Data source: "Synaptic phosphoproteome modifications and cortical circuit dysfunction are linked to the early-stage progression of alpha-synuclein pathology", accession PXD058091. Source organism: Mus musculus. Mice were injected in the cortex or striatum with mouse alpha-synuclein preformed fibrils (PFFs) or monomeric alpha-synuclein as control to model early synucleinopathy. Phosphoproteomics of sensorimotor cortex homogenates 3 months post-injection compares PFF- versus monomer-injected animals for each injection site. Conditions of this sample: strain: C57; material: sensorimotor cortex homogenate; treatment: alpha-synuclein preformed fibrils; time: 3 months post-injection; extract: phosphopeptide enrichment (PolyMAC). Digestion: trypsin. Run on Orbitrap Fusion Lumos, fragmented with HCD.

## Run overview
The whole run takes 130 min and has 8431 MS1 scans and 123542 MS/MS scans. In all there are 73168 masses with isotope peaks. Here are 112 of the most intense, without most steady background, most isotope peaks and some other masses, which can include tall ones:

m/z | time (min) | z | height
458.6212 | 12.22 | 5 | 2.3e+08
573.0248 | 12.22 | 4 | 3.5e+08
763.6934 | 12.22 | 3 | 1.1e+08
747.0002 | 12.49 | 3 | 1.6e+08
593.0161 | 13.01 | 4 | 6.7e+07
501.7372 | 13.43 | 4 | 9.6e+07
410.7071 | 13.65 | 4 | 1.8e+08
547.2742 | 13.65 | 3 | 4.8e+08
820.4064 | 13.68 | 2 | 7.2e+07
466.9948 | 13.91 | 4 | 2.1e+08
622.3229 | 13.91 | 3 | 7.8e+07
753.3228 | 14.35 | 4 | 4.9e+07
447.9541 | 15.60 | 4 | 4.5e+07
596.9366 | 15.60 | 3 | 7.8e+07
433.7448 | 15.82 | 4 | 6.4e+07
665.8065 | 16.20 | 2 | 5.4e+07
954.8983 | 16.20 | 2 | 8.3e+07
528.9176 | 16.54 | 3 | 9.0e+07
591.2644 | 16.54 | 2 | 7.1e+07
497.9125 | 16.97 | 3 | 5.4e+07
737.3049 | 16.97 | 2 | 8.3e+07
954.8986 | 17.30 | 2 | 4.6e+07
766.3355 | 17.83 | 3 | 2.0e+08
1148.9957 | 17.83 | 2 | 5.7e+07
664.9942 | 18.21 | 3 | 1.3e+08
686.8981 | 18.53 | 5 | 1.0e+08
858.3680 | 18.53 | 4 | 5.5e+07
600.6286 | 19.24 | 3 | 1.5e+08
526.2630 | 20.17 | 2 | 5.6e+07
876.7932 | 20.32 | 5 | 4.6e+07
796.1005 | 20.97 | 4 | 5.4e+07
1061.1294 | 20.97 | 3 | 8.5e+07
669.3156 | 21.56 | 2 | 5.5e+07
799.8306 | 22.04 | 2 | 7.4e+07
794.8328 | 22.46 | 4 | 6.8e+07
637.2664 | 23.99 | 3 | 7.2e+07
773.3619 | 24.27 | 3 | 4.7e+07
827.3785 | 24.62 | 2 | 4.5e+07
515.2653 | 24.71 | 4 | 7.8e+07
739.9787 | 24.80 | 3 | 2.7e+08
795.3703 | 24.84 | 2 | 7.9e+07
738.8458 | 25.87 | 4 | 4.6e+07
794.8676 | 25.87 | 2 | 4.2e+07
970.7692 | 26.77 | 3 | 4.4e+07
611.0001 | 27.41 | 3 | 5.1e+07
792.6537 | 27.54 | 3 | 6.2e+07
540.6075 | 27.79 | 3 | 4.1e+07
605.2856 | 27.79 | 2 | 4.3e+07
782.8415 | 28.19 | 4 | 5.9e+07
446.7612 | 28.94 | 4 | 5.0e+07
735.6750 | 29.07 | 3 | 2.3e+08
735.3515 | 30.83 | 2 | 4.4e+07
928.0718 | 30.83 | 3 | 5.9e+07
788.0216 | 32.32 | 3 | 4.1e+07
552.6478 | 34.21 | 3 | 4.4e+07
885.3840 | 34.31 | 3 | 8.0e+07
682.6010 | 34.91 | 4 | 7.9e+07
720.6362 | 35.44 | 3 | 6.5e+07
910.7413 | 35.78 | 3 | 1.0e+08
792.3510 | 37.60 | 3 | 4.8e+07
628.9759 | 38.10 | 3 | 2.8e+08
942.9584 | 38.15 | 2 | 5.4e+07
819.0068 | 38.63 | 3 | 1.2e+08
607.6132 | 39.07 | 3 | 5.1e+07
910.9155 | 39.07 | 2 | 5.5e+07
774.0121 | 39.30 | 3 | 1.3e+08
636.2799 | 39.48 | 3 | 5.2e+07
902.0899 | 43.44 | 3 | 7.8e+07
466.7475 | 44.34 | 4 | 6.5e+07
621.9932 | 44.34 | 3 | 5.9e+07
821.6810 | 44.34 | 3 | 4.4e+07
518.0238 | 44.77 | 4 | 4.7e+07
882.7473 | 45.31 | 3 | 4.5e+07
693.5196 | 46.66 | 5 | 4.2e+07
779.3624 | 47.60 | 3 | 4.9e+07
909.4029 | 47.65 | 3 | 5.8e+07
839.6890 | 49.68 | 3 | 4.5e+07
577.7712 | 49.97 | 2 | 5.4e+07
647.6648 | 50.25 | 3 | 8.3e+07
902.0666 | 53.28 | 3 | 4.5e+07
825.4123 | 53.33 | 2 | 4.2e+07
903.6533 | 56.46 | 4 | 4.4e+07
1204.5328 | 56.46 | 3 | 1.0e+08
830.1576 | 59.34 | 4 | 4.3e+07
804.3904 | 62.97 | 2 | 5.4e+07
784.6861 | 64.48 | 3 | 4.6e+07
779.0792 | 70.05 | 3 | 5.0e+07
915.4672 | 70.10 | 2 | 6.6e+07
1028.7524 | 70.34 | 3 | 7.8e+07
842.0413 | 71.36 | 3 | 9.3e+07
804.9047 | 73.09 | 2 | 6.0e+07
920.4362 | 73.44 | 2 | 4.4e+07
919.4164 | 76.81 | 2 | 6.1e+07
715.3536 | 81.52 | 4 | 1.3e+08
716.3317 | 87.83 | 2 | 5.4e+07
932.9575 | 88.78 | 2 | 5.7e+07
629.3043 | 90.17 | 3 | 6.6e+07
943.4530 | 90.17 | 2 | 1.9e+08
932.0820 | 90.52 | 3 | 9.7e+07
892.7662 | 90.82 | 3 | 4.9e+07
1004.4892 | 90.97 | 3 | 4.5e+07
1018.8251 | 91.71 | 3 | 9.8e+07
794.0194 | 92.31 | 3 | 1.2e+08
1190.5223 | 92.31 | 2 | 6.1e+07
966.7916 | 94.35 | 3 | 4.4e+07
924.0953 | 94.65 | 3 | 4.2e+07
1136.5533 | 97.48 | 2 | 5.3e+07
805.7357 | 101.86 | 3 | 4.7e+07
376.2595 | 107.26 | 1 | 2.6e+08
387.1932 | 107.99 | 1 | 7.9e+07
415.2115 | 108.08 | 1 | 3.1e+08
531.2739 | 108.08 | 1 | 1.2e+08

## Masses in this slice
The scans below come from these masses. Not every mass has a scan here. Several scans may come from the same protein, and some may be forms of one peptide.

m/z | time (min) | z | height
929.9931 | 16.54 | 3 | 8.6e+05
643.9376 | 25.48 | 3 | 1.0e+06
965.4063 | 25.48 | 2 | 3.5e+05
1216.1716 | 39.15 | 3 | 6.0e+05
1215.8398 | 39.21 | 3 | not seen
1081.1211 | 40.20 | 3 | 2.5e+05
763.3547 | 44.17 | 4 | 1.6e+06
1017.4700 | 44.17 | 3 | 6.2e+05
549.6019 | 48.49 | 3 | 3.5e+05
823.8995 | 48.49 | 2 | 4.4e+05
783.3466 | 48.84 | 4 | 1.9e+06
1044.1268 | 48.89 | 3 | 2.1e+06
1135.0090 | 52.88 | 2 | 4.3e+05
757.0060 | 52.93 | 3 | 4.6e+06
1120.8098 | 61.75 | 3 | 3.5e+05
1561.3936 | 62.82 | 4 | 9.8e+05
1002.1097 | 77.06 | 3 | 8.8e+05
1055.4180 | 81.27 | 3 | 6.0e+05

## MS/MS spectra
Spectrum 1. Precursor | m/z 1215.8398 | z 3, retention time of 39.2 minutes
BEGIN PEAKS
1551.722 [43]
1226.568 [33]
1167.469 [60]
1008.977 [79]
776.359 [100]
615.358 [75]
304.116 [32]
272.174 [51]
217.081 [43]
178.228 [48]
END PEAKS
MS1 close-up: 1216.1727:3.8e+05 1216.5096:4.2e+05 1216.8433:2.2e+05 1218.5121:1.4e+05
Peaks accounted for: y2 = 272.174; y6 = 615.358; y14 = 1551.722; y14²⁺ = 776.359; y19²⁺ = 1008.977; b2 = 217.081; b3 = 304.116
Possible sequences:
1. TDSFSNTASS(+79.97)PDATS(+79.97)PTGPLPSDQHQEDSGKAPR, 20%
2. TDSFSNTAS(+79.97)SPDATS(+79.97)PTGPLPSDQHQEDSGKAPR, 5%
3. TDSFS(+79.97)NTASSPDATS(+79.97)PTGPLPSDQHQEDSGKAPR, 5%
4. TDSFSNTAS(+79.97)S(+79.97)PDATSPTGPLPSDQHQEDSGKAPR, 5%
The doubt is over which residue is modified.
Protein: Rho GTPase-activating protein 25 (Arhgap25, Q8BYW1), if the peptide is right

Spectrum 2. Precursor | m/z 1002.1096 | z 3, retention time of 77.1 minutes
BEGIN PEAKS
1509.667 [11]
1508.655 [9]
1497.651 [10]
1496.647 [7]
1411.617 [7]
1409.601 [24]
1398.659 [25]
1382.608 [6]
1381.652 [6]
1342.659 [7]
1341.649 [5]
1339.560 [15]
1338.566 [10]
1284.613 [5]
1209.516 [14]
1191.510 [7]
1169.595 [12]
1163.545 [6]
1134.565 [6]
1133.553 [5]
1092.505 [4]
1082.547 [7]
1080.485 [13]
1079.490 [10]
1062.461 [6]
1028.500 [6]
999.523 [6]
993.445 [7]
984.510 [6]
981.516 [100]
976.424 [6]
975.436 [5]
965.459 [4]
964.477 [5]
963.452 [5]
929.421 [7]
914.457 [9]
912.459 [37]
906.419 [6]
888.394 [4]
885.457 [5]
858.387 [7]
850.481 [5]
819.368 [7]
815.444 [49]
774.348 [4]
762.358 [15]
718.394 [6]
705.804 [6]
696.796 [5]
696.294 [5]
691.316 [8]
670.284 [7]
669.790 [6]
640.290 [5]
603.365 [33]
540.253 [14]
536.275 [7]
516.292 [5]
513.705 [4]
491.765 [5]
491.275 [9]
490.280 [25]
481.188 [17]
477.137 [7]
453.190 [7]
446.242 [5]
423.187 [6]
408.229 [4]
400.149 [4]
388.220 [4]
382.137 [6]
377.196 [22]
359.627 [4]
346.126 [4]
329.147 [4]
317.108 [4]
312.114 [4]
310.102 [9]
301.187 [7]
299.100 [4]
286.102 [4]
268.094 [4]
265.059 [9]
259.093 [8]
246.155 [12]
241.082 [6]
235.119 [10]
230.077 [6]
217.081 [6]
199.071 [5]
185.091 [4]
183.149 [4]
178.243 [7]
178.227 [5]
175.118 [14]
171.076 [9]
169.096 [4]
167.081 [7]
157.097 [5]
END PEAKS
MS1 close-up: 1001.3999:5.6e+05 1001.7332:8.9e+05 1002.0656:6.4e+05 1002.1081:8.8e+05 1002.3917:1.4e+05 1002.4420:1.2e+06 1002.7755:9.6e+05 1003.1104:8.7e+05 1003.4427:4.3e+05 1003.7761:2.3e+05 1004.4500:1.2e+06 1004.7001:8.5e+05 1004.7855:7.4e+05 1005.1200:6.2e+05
Peaks accounted for: y1 = 175.118; y2 = 246.155; y3 = 377.196; y4 = 490.280; y5 = 603.365; y6 = 718.394; y7 = 815.444; y7²⁺ = 408.229; y9 = 1079.490; y9²⁺ = 540.253; y12 = 1382.608; y14 = 1496.647; b4 = 481.188; b6 = 691.316; b7 = 762.358; b8 = 819.368; b9 = 906.419; b10 = 993.445; b11 = 1080.485; b12 = 1209.516; b13 = 1338.566; b13²⁺ = 669.790; b14 = 1409.601; b15 = 1508.655; y9-H3PO4 = 981.516; y10-H3PO4 = 1082.547; y11-H3PO4 = 1169.595; y12-H3PO4 = 1284.613; y13-H3PO4 = 1341.649; y14-H3PO4 = 1398.659; b9-H2O = 888.394; b10-H2O = 975.436; b11-H2O = 1062.461; b12-H2O = 1191.510; b14-H2O²⁺ = 696.294; b16-H2O²⁺ = 774.348; a4 = 453.190; internal-VG = 157.097; internal-SE-H2O = 199.071; internal-SE = 217.081; internal-GGD = 230.077; internal-PH = 235.119; internal-EE-H2O = 241.082; internal-EE = 259.093; internal-PS(+79.97) = 265.059; internal-GGDS = 317.108; internal-VGGD = 329.147; internal-SEE = 346.126; internal-PS(+79.97)PD = 477.137; internal-PHPLA = 516.292; b14-H2O²⁺ M+1 = 696.796; b13 M+1 = 1339.560; y13-H3PO4 M+1 = 1342.659; y14 M+1 = 1497.651; b15 M+1 = 1509.667
Possible sequences:
1. DMPHPLAGSSSEEAVGGDSTPS(+79.97)PDLLMAR, 99%
Protein: Sorting nexin-30 (Snx30, Q8CE50)

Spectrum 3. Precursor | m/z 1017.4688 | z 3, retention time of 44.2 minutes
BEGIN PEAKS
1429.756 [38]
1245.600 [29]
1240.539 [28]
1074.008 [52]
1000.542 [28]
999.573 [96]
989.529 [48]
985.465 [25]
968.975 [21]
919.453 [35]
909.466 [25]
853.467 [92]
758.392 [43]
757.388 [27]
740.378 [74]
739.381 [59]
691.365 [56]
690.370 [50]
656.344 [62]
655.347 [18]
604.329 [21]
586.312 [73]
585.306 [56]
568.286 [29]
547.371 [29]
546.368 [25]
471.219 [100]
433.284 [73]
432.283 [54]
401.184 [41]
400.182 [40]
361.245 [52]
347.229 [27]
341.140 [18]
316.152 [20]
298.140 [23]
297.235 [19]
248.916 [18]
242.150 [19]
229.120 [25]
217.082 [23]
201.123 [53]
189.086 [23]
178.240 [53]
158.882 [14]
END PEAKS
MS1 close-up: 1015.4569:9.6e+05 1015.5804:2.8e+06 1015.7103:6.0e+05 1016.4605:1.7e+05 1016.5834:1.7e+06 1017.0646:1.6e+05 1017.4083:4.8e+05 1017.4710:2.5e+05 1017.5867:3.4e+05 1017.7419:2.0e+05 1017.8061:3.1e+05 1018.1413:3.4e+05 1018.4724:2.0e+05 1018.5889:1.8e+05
Peaks accounted for: y3 = 347.229; y5 = 604.329; y6 = 691.365; y9 = 989.529; y15 = 1429.756; b2 = 229.120; b3 = 316.152; y5-H2O = 586.312; b3-H2O = 298.140; a2 = 201.123
Possible sequences:
1. VESEES(+79.97)GDEEGKKHGGGGIVANLSEQSLK, 75%
2. VES(+79.97)EESGDEEGKKHGGGGIVANLSEQSLK, 10%
The doubt is over which residue is modified.
Protein: Protein phosphatase 1 regulatory subunit 7 (Ppp1r7, Q3UM45)

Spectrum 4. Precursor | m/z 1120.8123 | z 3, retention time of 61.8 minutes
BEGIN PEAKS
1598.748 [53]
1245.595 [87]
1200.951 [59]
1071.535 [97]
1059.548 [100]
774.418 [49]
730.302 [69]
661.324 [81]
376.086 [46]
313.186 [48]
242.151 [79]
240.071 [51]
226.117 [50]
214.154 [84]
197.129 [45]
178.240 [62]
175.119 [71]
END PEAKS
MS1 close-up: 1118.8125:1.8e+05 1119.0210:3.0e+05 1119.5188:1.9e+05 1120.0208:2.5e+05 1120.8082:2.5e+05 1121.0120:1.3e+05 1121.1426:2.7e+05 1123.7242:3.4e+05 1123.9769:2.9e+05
Peaks accounted for: y1 = 175.119; y5 = 661.324; y6 = 774.418; y9 = 1059.548; y11 = 1245.595; b2 = 242.151; b3 = 313.186; a2 = 214.154; internal-APG = 226.117
Possible sequences:
1. QLAPGMVQQMQSVC(+57.02)S(+79.97)DC(+57.02)NGEGEVINEKDR selected as M+1, 40%
2. QLAPGMVQQMQS(+79.97)VC(+57.02)SDC(+57.02)NGEGEVINEKDR selected as M+1, 35%
3. QLAPGMVQQMQS(+79.97)VC(+57.02)SDC(+57.02)N(+0.98)GEGEVINEKDR, 15%
Protein: DnaJ homolog subfamily A member 2 (Dnaja2, Q9QYJ0)

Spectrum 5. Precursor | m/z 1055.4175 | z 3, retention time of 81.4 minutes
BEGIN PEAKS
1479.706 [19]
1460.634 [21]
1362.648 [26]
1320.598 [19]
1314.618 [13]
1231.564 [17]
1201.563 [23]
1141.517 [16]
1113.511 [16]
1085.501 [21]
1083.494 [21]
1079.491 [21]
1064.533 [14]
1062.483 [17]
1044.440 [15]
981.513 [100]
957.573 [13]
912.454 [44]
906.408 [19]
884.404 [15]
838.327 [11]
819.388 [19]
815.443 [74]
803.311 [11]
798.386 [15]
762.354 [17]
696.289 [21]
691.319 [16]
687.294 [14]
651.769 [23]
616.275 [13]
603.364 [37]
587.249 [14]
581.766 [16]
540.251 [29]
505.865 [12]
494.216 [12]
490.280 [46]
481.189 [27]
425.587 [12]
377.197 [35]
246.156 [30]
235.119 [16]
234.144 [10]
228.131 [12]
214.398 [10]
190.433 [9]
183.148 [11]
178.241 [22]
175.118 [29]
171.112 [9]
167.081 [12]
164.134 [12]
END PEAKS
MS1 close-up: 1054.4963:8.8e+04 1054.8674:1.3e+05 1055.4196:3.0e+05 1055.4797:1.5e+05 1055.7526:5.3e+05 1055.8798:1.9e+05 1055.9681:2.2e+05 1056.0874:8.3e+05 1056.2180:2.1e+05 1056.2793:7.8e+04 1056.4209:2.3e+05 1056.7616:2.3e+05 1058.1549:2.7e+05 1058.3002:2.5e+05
Peaks accounted for: y1 = 175.118; y2 = 246.156; y3 = 377.197; y4 = 490.280; y5 = 603.364; y7 = 815.443; y9 = 1079.491; y9²⁺ = 540.251; y15²⁺ = 838.327; b4 = 481.189; b6 = 691.319; b7 = 762.354; b8 = 819.388; b9 = 906.408; y9-H3PO4 = 981.513; y10-H3PO4²⁺ = 581.766; b11-H3PO4 = 1062.483; b14-H3PO4²⁺ = 696.289; internal-AV = 171.112; internal-PH = 235.119
Possible sequences:
1. DMPHPLAGSSS(+79.97)EEAVGGDST(+79.97)PS(+79.97)PDLLMAR, 30%
2. DMPHPLAGSS(+79.97)SEEAVGGDST(+79.97)PS(+79.97)PDLLMAR, 30%
3. DMPHPLAGSSS(+79.97)EEAVGGDS(+79.97)TPS(+79.97)PDLLMAR, 10%
4. DMPHPLAGSS(+79.97)SEEAVGGDS(+79.97)TPS(+79.97)PDLLMAR, 10%
The doubt is over which residue is modified.
Protein: Sorting nexin-30 (Snx30, Q8CE50)

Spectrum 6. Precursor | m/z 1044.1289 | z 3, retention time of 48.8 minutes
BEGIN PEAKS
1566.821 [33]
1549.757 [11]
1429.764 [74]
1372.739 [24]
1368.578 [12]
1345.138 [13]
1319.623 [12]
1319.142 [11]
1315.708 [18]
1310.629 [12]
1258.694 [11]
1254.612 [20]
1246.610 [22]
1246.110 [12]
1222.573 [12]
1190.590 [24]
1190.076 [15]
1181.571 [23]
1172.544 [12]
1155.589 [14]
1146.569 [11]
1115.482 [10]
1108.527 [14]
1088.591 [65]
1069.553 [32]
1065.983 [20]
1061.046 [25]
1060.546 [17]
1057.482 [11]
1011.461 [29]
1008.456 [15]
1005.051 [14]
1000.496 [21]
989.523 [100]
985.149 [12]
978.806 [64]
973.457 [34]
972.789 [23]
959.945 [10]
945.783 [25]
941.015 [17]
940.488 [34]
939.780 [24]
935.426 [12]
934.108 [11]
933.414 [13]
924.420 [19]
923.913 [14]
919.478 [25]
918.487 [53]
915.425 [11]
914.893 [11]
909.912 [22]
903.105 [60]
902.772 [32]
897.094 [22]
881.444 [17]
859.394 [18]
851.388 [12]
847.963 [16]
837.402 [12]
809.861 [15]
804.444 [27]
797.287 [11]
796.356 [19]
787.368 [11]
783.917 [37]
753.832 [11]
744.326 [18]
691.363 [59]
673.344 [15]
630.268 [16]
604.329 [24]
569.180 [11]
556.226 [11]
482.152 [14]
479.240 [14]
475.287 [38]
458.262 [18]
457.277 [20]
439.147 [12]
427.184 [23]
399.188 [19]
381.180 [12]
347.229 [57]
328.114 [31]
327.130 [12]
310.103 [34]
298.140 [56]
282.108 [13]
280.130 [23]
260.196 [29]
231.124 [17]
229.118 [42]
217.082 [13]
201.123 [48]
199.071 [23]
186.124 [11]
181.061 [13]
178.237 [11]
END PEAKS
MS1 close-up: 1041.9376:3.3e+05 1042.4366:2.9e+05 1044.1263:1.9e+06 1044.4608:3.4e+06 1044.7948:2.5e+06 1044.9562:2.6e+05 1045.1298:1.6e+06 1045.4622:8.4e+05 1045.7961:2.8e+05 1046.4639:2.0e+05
Peaks accounted for: y2 = 260.196; y3 = 347.229; y4 = 475.287; y5 = 604.329; y6 = 691.363; y7 = 804.444; y8 = 918.487; y9 = 989.523; y10 = 1088.591; y12 = 1258.694; y13 = 1315.708; y14 = 1372.739; y15 = 1429.764; y16 = 1566.821; y16²⁺ = 783.917; y17²⁺ = 847.963; y20²⁺ = 1005.051; y21²⁺ = 1069.553; y23²⁺ = 1155.589; b2 = 229.118; y4-H2O = 457.277; y4-NH3 = 458.262; y6-H2O = 673.344; y21-H2O²⁺ = 1060.546; y21-NH3²⁺ = 1061.046; y23-H2O²⁺ = 1146.569; y25-H3PO4²⁺ = 1254.612; y26-H3PO4²⁺ = 1319.142; b3-H3PO4 = 298.140; b4-H3PO4 = 427.184; b5-H3PO4 = 556.226; a2 = 201.123; prec-H3PO4³⁺ = 1011.461; internal-GK = 186.124; internal-SE-H2O = 199.071; internal-SE = 217.082
Possible sequences:
1. VES(+79.97)EES(+79.97)GDEEGKKHGGGGIVANLSEQSLK, 99%
Protein: Protein phosphatase 1 regulatory subunit 7 (Ppp1r7, Q3UM45)

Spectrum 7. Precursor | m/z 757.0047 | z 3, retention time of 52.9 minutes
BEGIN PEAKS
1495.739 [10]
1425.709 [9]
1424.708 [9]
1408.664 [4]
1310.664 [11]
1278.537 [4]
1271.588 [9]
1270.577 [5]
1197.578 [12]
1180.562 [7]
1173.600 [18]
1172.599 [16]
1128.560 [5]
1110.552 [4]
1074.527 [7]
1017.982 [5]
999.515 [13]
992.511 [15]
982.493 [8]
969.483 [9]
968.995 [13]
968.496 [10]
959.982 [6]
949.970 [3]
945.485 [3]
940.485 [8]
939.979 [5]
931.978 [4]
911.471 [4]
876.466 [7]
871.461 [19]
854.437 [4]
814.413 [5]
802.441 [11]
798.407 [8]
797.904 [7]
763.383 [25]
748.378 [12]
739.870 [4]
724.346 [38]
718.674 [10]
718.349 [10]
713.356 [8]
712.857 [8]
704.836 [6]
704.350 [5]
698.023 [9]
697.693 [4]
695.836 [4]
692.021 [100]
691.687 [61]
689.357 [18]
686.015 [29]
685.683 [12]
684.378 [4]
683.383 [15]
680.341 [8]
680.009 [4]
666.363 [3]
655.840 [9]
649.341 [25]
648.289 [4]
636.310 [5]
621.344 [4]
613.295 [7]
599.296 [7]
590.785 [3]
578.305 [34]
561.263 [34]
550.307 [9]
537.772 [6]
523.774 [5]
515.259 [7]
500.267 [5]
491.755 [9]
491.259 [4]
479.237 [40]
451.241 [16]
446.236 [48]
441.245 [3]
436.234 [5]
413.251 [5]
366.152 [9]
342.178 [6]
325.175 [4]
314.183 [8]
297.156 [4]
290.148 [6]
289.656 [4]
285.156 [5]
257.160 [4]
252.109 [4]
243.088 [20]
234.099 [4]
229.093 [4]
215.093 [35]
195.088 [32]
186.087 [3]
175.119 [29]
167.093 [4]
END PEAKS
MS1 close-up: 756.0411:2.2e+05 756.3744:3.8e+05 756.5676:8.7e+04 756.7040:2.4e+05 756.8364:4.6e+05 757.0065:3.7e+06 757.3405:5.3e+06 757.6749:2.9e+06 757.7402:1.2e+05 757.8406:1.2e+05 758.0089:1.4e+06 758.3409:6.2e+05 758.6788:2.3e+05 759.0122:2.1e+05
Peaks accounted for: y1 = 175.119; y2 = 290.148; y4 = 446.236; y5 = 561.263; y6 = 689.357; y7 = 802.441; b2 = 195.088; b3 = 252.109; b5 = 366.152; b6 = 479.237; b7 = 578.305; b7²⁺ = 289.656; b8 = 649.341; b8²⁺ = 325.175; b9 = 763.383; b10 = 876.466; y8-H3PO4 = 871.461; y8-H3PO4²⁺ = 436.234; y9-H3PO4 = 999.515; y9-H3PO4²⁺ = 500.267; y10-H3PO4 = 1128.560; y11-H3PO4²⁺ = 648.289; b3-H2O = 234.099; b11-H3PO4 = 945.485; b12-H3PO4 = 1074.527; b12-H3PO4²⁺ = 537.772; a2 = 167.093; a6 = 451.241; a7 = 550.307; a8 = 621.344; prec-H3PO4³⁺ = 724.346; internal-GGGG = 229.093; internal-VAN = 285.156
Possible sequences:
1. HGGGGIVANLS(+79.97)EQS(+79.97)LKDGVDR, 99%
Protein: Protein phosphatase 1 regulatory subunit 7 (Ppp1r7, Q3UM45)

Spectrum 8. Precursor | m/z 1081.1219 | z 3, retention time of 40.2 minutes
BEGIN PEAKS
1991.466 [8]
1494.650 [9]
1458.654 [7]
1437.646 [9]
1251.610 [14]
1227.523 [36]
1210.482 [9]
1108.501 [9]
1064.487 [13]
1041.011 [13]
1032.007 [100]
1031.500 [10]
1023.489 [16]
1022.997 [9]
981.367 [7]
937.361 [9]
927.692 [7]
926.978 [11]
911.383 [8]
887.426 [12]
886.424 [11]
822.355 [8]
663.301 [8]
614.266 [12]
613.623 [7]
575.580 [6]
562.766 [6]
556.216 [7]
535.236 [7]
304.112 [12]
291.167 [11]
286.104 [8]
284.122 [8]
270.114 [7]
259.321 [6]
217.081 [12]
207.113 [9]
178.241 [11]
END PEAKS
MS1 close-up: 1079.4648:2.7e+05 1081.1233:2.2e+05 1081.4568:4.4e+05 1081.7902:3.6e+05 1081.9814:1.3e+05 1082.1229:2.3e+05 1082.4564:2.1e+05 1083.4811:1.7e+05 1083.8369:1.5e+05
Peaks accounted for: y3 = 291.167; y5 = 535.236; y6 = 663.301; y11 = 1227.523; y11²⁺ = 614.266; y13 = 1437.646; b2 = 217.081; b3 = 304.112; b9 = 911.383; b12 = 1210.482; b3-H2O = 286.104; b10-NH3 = 981.367; internal-PDA = 284.122
Possible sequences:
1. TDSFSNTASSPDATS(+79.97)PTGPLPSDQHQEDSGK, 40%
2. TDSFSNTASS(+79.97)PDATSPTGPLPSDQHQEDSGK, 15%
3. TDSFSNTAS(+79.97)SPDATSPTGPLPSDQHQEDSGK, 10%
4. TDSFSNTASSPDAT(+79.97)SPTGPLPSDQHQEDSGK, 5%
The doubt is over which residue is modified.
Protein: Rho GTPase-activating protein 25 (Arhgap25, Q8BYW1), if the peptide is right

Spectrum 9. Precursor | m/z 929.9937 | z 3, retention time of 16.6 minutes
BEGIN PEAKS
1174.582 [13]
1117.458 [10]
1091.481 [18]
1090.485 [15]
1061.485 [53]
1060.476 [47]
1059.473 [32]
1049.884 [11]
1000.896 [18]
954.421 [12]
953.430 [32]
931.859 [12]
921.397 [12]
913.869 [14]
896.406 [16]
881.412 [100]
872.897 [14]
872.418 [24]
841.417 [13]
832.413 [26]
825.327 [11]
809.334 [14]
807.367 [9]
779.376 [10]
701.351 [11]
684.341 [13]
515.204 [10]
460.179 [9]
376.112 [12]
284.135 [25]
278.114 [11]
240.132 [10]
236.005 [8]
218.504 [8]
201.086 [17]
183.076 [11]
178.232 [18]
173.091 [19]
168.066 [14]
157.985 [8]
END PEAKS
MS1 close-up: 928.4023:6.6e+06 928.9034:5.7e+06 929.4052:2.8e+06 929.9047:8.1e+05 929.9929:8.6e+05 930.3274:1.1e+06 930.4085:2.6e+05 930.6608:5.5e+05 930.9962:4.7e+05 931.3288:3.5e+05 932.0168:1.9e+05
Peaks accounted for: y2 = 284.135; y4 = 515.204; y8 = 896.406; y9 = 953.430; y10 = 1090.485; y15²⁺ = 809.334; b2 = 201.086; b2-H2O = 183.076; b4-H2O = 460.179; a2 = 173.091; y10 M+1 = 1091.481
Possible sequences:
1. EAYNDS(+79.97)S(+79.97)DEESSSHHGPGVQC(+57.02)AHQ, 15%
2. EAYNDSS(+79.97)DEESS(+79.97)SHHGPGVQC(+57.02)AHQ, 10%
3. EAYNDSS(+79.97)DEES(+79.97)SSHHGPGVQC(+57.02)AHQ, 10%
4. EAYNDS(+79.97)SDEESS(+79.97)SHHGPGVQC(+57.02)AHQ, 5%
The doubt is over which residue is modified.
Protein: DnaJ homolog subfamily A member 2 (Dnaja2, Q9QYJ0), if the peptide is right

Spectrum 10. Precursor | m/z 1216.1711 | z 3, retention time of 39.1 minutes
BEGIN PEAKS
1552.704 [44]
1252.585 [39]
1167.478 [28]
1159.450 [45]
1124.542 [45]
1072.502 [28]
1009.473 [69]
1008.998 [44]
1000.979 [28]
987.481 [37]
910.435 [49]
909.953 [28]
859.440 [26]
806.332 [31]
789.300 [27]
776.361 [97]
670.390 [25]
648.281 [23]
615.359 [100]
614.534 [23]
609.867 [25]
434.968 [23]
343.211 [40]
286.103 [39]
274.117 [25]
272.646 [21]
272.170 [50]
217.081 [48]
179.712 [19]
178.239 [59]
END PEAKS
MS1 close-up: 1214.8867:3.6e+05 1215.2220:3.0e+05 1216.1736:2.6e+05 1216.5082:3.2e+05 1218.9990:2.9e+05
Peaks accounted for: y2 = 272.170; y3 = 343.211; y6 = 615.359; y8 = 859.440; y9 = 987.481; y10 = 1124.542; y11 = 1252.585; y14²⁺ = 776.361; y17²⁺ = 909.953; y19²⁺ = 1008.998; b2 = 217.081; b3-H2O = 286.103; b8-H2O = 806.332
Possible sequences:
1. TDSFSNTASS(+79.97)PDATS(+79.97)PTGPLPSDQHQEDSGKAPR selected as M+1, 15%
2. TDS(+79.97)FSNTASSPDATS(+79.97)PTGPLPSDQHQEDSGKAPR selected as M+1, 15%
3. TDS(+79.97)FSNTASS(+79.97)PDATSPTGPLPSDQHQEDSGKAPR selected as M+1, 10%
The doubt is over which residue is modified.
Protein: Rho GTPase-activating protein 25 (Arhgap25, Q8BYW1), if the peptide is right

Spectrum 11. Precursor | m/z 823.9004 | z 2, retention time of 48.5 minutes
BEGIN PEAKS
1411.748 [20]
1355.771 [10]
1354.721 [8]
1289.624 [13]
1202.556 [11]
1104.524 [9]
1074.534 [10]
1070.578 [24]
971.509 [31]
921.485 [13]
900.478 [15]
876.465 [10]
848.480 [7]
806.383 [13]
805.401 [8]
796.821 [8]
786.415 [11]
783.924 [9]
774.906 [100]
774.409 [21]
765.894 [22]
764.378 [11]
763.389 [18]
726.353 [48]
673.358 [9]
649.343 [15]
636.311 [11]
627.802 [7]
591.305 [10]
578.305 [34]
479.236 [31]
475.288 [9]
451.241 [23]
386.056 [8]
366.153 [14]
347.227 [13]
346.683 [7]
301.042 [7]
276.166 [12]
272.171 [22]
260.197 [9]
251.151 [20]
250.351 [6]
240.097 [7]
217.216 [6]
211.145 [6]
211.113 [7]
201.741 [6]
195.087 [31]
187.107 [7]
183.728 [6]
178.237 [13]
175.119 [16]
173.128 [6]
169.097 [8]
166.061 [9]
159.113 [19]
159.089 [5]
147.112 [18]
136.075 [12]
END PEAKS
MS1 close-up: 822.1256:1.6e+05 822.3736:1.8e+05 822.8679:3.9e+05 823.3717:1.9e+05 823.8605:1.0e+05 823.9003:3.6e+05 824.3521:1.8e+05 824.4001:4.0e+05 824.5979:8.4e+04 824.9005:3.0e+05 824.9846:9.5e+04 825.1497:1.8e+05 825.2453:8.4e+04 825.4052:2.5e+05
Compared with scan 7, this peptide measures about 622.21 Da lighter. Shared peaks include scan 7's b2, b5, b6, b7, b8, b9 and b10.
Peaks accounted for: y1 = 147.112; y2 = 260.197; y3 = 347.227; y4 = 475.288; b2 = 195.087; b5 = 366.153; b6 = 479.236; b7 = 578.305; b8 = 649.343; b9 = 763.389; b10 = 876.465; y6-H3PO4 = 673.358; y8-H3PO4 = 900.478; y9-H3PO4 = 971.509; y10-H3PO4 = 1070.578; y14-H3PO4 = 1354.721; y15-H3PO4 = 1411.748; b12-H3PO4 = 1074.534; b14-H3PO4 = 1289.624; a6 = 451.241; prec-H3PO4²⁺ = 774.906
Possible sequences:
1. HGGGGIVANLS(+79.97)EQSLK, 98%
Protein: Protein phosphatase 1 regulatory subunit 7 (Ppp1r7, Q3UM45)

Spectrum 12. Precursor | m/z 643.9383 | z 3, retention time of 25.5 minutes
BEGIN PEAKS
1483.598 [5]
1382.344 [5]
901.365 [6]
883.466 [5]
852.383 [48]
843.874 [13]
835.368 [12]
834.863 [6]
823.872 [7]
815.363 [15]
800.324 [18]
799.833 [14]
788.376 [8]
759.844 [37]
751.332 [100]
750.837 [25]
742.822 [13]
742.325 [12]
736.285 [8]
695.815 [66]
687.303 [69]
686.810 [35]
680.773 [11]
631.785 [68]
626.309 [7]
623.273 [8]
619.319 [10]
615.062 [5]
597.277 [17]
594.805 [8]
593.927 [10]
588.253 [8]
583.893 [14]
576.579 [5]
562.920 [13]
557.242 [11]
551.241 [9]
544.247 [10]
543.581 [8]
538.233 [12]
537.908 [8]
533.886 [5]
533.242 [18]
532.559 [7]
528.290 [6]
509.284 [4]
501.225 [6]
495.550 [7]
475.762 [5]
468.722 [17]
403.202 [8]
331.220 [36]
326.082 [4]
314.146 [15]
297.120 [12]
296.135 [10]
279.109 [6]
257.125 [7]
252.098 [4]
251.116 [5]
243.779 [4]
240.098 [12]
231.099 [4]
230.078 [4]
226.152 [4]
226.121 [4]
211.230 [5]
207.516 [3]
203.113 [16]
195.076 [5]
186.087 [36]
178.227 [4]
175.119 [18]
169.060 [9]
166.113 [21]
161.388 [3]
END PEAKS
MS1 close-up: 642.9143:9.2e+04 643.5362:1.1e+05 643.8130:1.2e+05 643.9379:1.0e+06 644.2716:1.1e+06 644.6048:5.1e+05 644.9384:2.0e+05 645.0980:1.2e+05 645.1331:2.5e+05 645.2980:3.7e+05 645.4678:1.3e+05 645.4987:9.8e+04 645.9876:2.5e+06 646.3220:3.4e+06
Peaks accounted for: y1 = 175.119; y2 = 331.220; y2²⁺ = 166.113; y6²⁺ = 403.202; y7²⁺ = 468.722; y8²⁺ = 533.242; y9²⁺ = 597.277; y10²⁺ = 680.773; y14²⁺ = 901.365; b3 = 186.087; b4 = 314.146; y4-NH3 = 528.290; y6-NH3 = 788.376; y10-H3PO4²⁺ = 631.785; y11-H3PO4²⁺ = 695.815; y11-NH3²⁺ = 736.285; y12-H3PO4²⁺ = 759.844; y12-H2O²⁺ = 799.833; y12-NH3²⁺ = 800.324; y13-H3PO4²⁺ = 823.872; y14-H3PO4²⁺ = 852.383; b4-H2O = 296.135; b4-NH3 = 297.120; internal-QQ = 257.125
Possible sequences:
1. GAGQQQS(+79.97)QEMMEVDRR, 99%
Protein: Protein phosphatase 1 regulatory subunit 7 (Ppp1r7, Q3UM45)

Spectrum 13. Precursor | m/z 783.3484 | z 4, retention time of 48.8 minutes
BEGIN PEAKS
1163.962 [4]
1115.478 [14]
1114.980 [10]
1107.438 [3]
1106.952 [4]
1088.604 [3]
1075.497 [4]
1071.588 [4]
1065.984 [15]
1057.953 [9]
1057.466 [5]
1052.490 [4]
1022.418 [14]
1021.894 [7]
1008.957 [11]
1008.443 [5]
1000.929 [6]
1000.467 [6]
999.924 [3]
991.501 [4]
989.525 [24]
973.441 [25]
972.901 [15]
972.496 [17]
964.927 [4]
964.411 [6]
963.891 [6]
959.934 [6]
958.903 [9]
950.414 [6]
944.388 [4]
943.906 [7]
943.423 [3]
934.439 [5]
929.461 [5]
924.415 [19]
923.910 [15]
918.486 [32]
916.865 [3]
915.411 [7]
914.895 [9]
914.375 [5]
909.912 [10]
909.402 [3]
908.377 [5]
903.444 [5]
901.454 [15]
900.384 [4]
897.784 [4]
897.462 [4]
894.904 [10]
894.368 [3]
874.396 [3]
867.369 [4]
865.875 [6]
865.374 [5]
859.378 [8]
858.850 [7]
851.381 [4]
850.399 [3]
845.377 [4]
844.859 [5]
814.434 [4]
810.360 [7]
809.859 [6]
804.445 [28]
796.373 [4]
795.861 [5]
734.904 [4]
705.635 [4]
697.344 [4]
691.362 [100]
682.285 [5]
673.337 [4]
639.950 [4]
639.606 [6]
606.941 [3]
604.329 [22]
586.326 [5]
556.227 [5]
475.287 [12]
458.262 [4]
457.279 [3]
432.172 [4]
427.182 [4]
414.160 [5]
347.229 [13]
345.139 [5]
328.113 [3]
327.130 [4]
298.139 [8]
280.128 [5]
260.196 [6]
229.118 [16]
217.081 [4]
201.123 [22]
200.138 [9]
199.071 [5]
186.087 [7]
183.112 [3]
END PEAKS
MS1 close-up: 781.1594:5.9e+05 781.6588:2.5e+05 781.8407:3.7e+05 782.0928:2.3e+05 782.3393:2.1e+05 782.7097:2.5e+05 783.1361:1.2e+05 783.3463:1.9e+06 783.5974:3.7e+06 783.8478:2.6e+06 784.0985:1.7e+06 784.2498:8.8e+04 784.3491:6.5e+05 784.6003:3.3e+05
Same neutral mass as scan 6, in a different charge state and at about the same time. The peaks in common include scan 6's y3, y4, y5, y6, y7, y8, y9 and y10.
Peaks accounted for: y2 = 260.196; y3 = 347.229; y4 = 475.287; y5 = 604.329; y6 = 691.362; y7 = 804.445; y8 = 918.486; y9 = 989.525; y10 = 1088.604; b2 = 229.118; b19²⁺ = 1021.894; b21²⁺ = 1106.952; b22²⁺ = 1163.962; y4-H2O = 457.279; y4-NH3 = 458.262; y8-NH3 = 901.454; y9-NH3 = 972.496; b3-H3PO4 = 298.139; b4-H3PO4 = 427.182; b5-H3PO4 = 556.227; b19-H3PO4²⁺ = 972.901; b21-H3PO4²⁺ = 1057.953; b22-H3PO4²⁺ = 1114.980; a2 = 201.123; internal-AN = 186.087; internal-SE-H2O = 199.071; internal-SE = 217.081; internal-SEQ-H2O = 327.130; internal-SEQ = 345.139; internal-SEQS = 432.172; b22-H3PO4²⁺ M+1 = 1115.478
Possible sequences:
1. VES(+79.97)EES(+79.97)GDEEGKKHGGGGIVANLSEQSLK, 90%
Protein: Protein phosphatase 1 regulatory subunit 7 (Ppp1r7, Q3UM45)

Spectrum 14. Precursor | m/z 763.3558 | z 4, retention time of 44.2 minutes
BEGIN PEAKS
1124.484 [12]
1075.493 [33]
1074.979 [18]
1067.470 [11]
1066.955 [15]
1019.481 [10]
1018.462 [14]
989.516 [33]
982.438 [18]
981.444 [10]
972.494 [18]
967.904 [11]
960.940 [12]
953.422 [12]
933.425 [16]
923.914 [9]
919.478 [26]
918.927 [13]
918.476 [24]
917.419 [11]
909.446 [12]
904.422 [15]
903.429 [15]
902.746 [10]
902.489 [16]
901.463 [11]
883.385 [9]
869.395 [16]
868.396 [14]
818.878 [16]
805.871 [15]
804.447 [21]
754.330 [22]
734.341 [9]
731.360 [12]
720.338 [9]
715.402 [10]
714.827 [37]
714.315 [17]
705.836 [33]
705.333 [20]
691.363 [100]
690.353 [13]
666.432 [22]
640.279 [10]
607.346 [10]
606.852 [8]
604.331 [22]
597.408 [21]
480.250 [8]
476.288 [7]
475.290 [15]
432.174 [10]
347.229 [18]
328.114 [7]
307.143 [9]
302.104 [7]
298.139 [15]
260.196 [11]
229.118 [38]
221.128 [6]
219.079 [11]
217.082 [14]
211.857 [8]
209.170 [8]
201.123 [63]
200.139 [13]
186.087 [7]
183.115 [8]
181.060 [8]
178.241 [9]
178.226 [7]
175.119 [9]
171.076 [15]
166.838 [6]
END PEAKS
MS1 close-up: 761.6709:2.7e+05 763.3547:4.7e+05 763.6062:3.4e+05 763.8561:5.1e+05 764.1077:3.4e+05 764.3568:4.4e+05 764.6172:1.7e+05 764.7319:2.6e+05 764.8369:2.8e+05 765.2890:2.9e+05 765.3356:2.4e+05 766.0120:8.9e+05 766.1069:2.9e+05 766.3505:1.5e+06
Peaks accounted for: y2 = 260.196; y3 = 347.229; y4 = 475.290; y5 = 604.331; y6 = 691.363; y7 = 804.447; y8 = 918.476; y9 = 989.516; b2 = 229.118; b21²⁺ = 1066.955; y8-NH3 = 901.463; y9-NH3 = 972.494; b3-H3PO4 = 298.139; b20-H3PO4²⁺ = 982.438; b22-H3PO4²⁺ = 1074.979; a2 = 201.123; internal-SEQS = 432.174; y8 M+1 = 919.478
Possible sequences:
1. VES(+79.97)EESGDEEGKKHGGGGIVANLSEQSLK, 50%
2. VESEES(+79.97)GDEEGKKHGGGGIVANLSEQSLK, 40%
The doubt is over which residue is modified.
Protein: Protein phosphatase 1 regulatory subunit 7 (Ppp1r7, Q3UM45)

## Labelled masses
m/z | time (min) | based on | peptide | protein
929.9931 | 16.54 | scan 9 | EAYNDS(+79.97)S(+79.97)DEESSSHHGPGVQC(+57.02)AHQ (only a guess) | Dnaja2, if the peptide is right
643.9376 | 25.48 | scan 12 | GAGQQQS(+79.97)QEMMEVDRR | Ppp1r7
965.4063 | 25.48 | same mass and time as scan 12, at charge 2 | GAGQQQS(+79.97)QEMMEVDRR | Ppp1r7
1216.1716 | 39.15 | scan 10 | TDSFSNTASS(+79.97)PDATS(+79.97)PTGPLPSDQHQEDSGKAPR selected as M+1 (only a guess) | Arhgap25, if the peptide is right
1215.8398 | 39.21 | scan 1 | TDSFSNTASS(+79.97)PDATS(+79.97)PTGPLPSDQHQEDSGKAPR (only a guess) | Arhgap25, if the peptide is right
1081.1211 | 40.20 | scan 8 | TDSFSNTASSPDATS(+79.97)PTGPLPSDQHQEDSGK (only a guess) | Arhgap25, if the peptide is right
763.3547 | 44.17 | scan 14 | VES(+79.97)EESGDEEGKKHGGGGIVANLSEQSLK (site uncertain) | Ppp1r7
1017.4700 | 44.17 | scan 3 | VESEES(+79.97)GDEEGKKHGGGGIVANLSEQSLK (site uncertain) | Ppp1r7
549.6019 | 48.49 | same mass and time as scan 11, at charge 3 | HGGGGIVANLS(+79.97)EQSLK | Ppp1r7
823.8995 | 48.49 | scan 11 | HGGGGIVANLS(+79.97)EQSLK | Ppp1r7
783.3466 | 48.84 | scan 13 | VES(+79.97)EES(+79.97)GDEEGKKHGGGGIVANLSEQSLK | Ppp1r7
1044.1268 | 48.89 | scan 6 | VES(+79.97)EES(+79.97)GDEEGKKHGGGGIVANLSEQSLK | Ppp1r7
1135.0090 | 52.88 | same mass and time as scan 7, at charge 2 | HGGGGIVANLS(+79.97)EQS(+79.97)LKDGVDR | Ppp1r7
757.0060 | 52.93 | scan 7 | HGGGGIVANLS(+79.97)EQS(+79.97)LKDGVDR | Ppp1r7
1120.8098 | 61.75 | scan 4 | QLAPGMVQQMQSVC(+57.02)S(+79.97)DC(+57.02)NGEGEVINEKDR selected as M+1 (modification uncertain) | Dnaja2
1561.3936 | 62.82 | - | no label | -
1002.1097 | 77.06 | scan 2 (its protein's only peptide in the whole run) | DMPHPLAGSSSEEAVGGDSTPS(+79.97)PDLLMAR | Snx30 (rests on one peptide)
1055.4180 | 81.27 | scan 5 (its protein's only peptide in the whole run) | DMPHPLAGSSS(+79.97)EEAVGGDST(+79.97)PS(+79.97)PDLLMAR (site uncertain) | Snx30 (rests on one peptide)

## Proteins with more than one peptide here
- Scans 3, 6, 7, 11, 12, 13 and 14: 4 peptides of Protein phosphatase 1 regulatory subunit 7 (Ppp1r7, Q3UM45). These scans cover residues 6-55 of its 361 residues.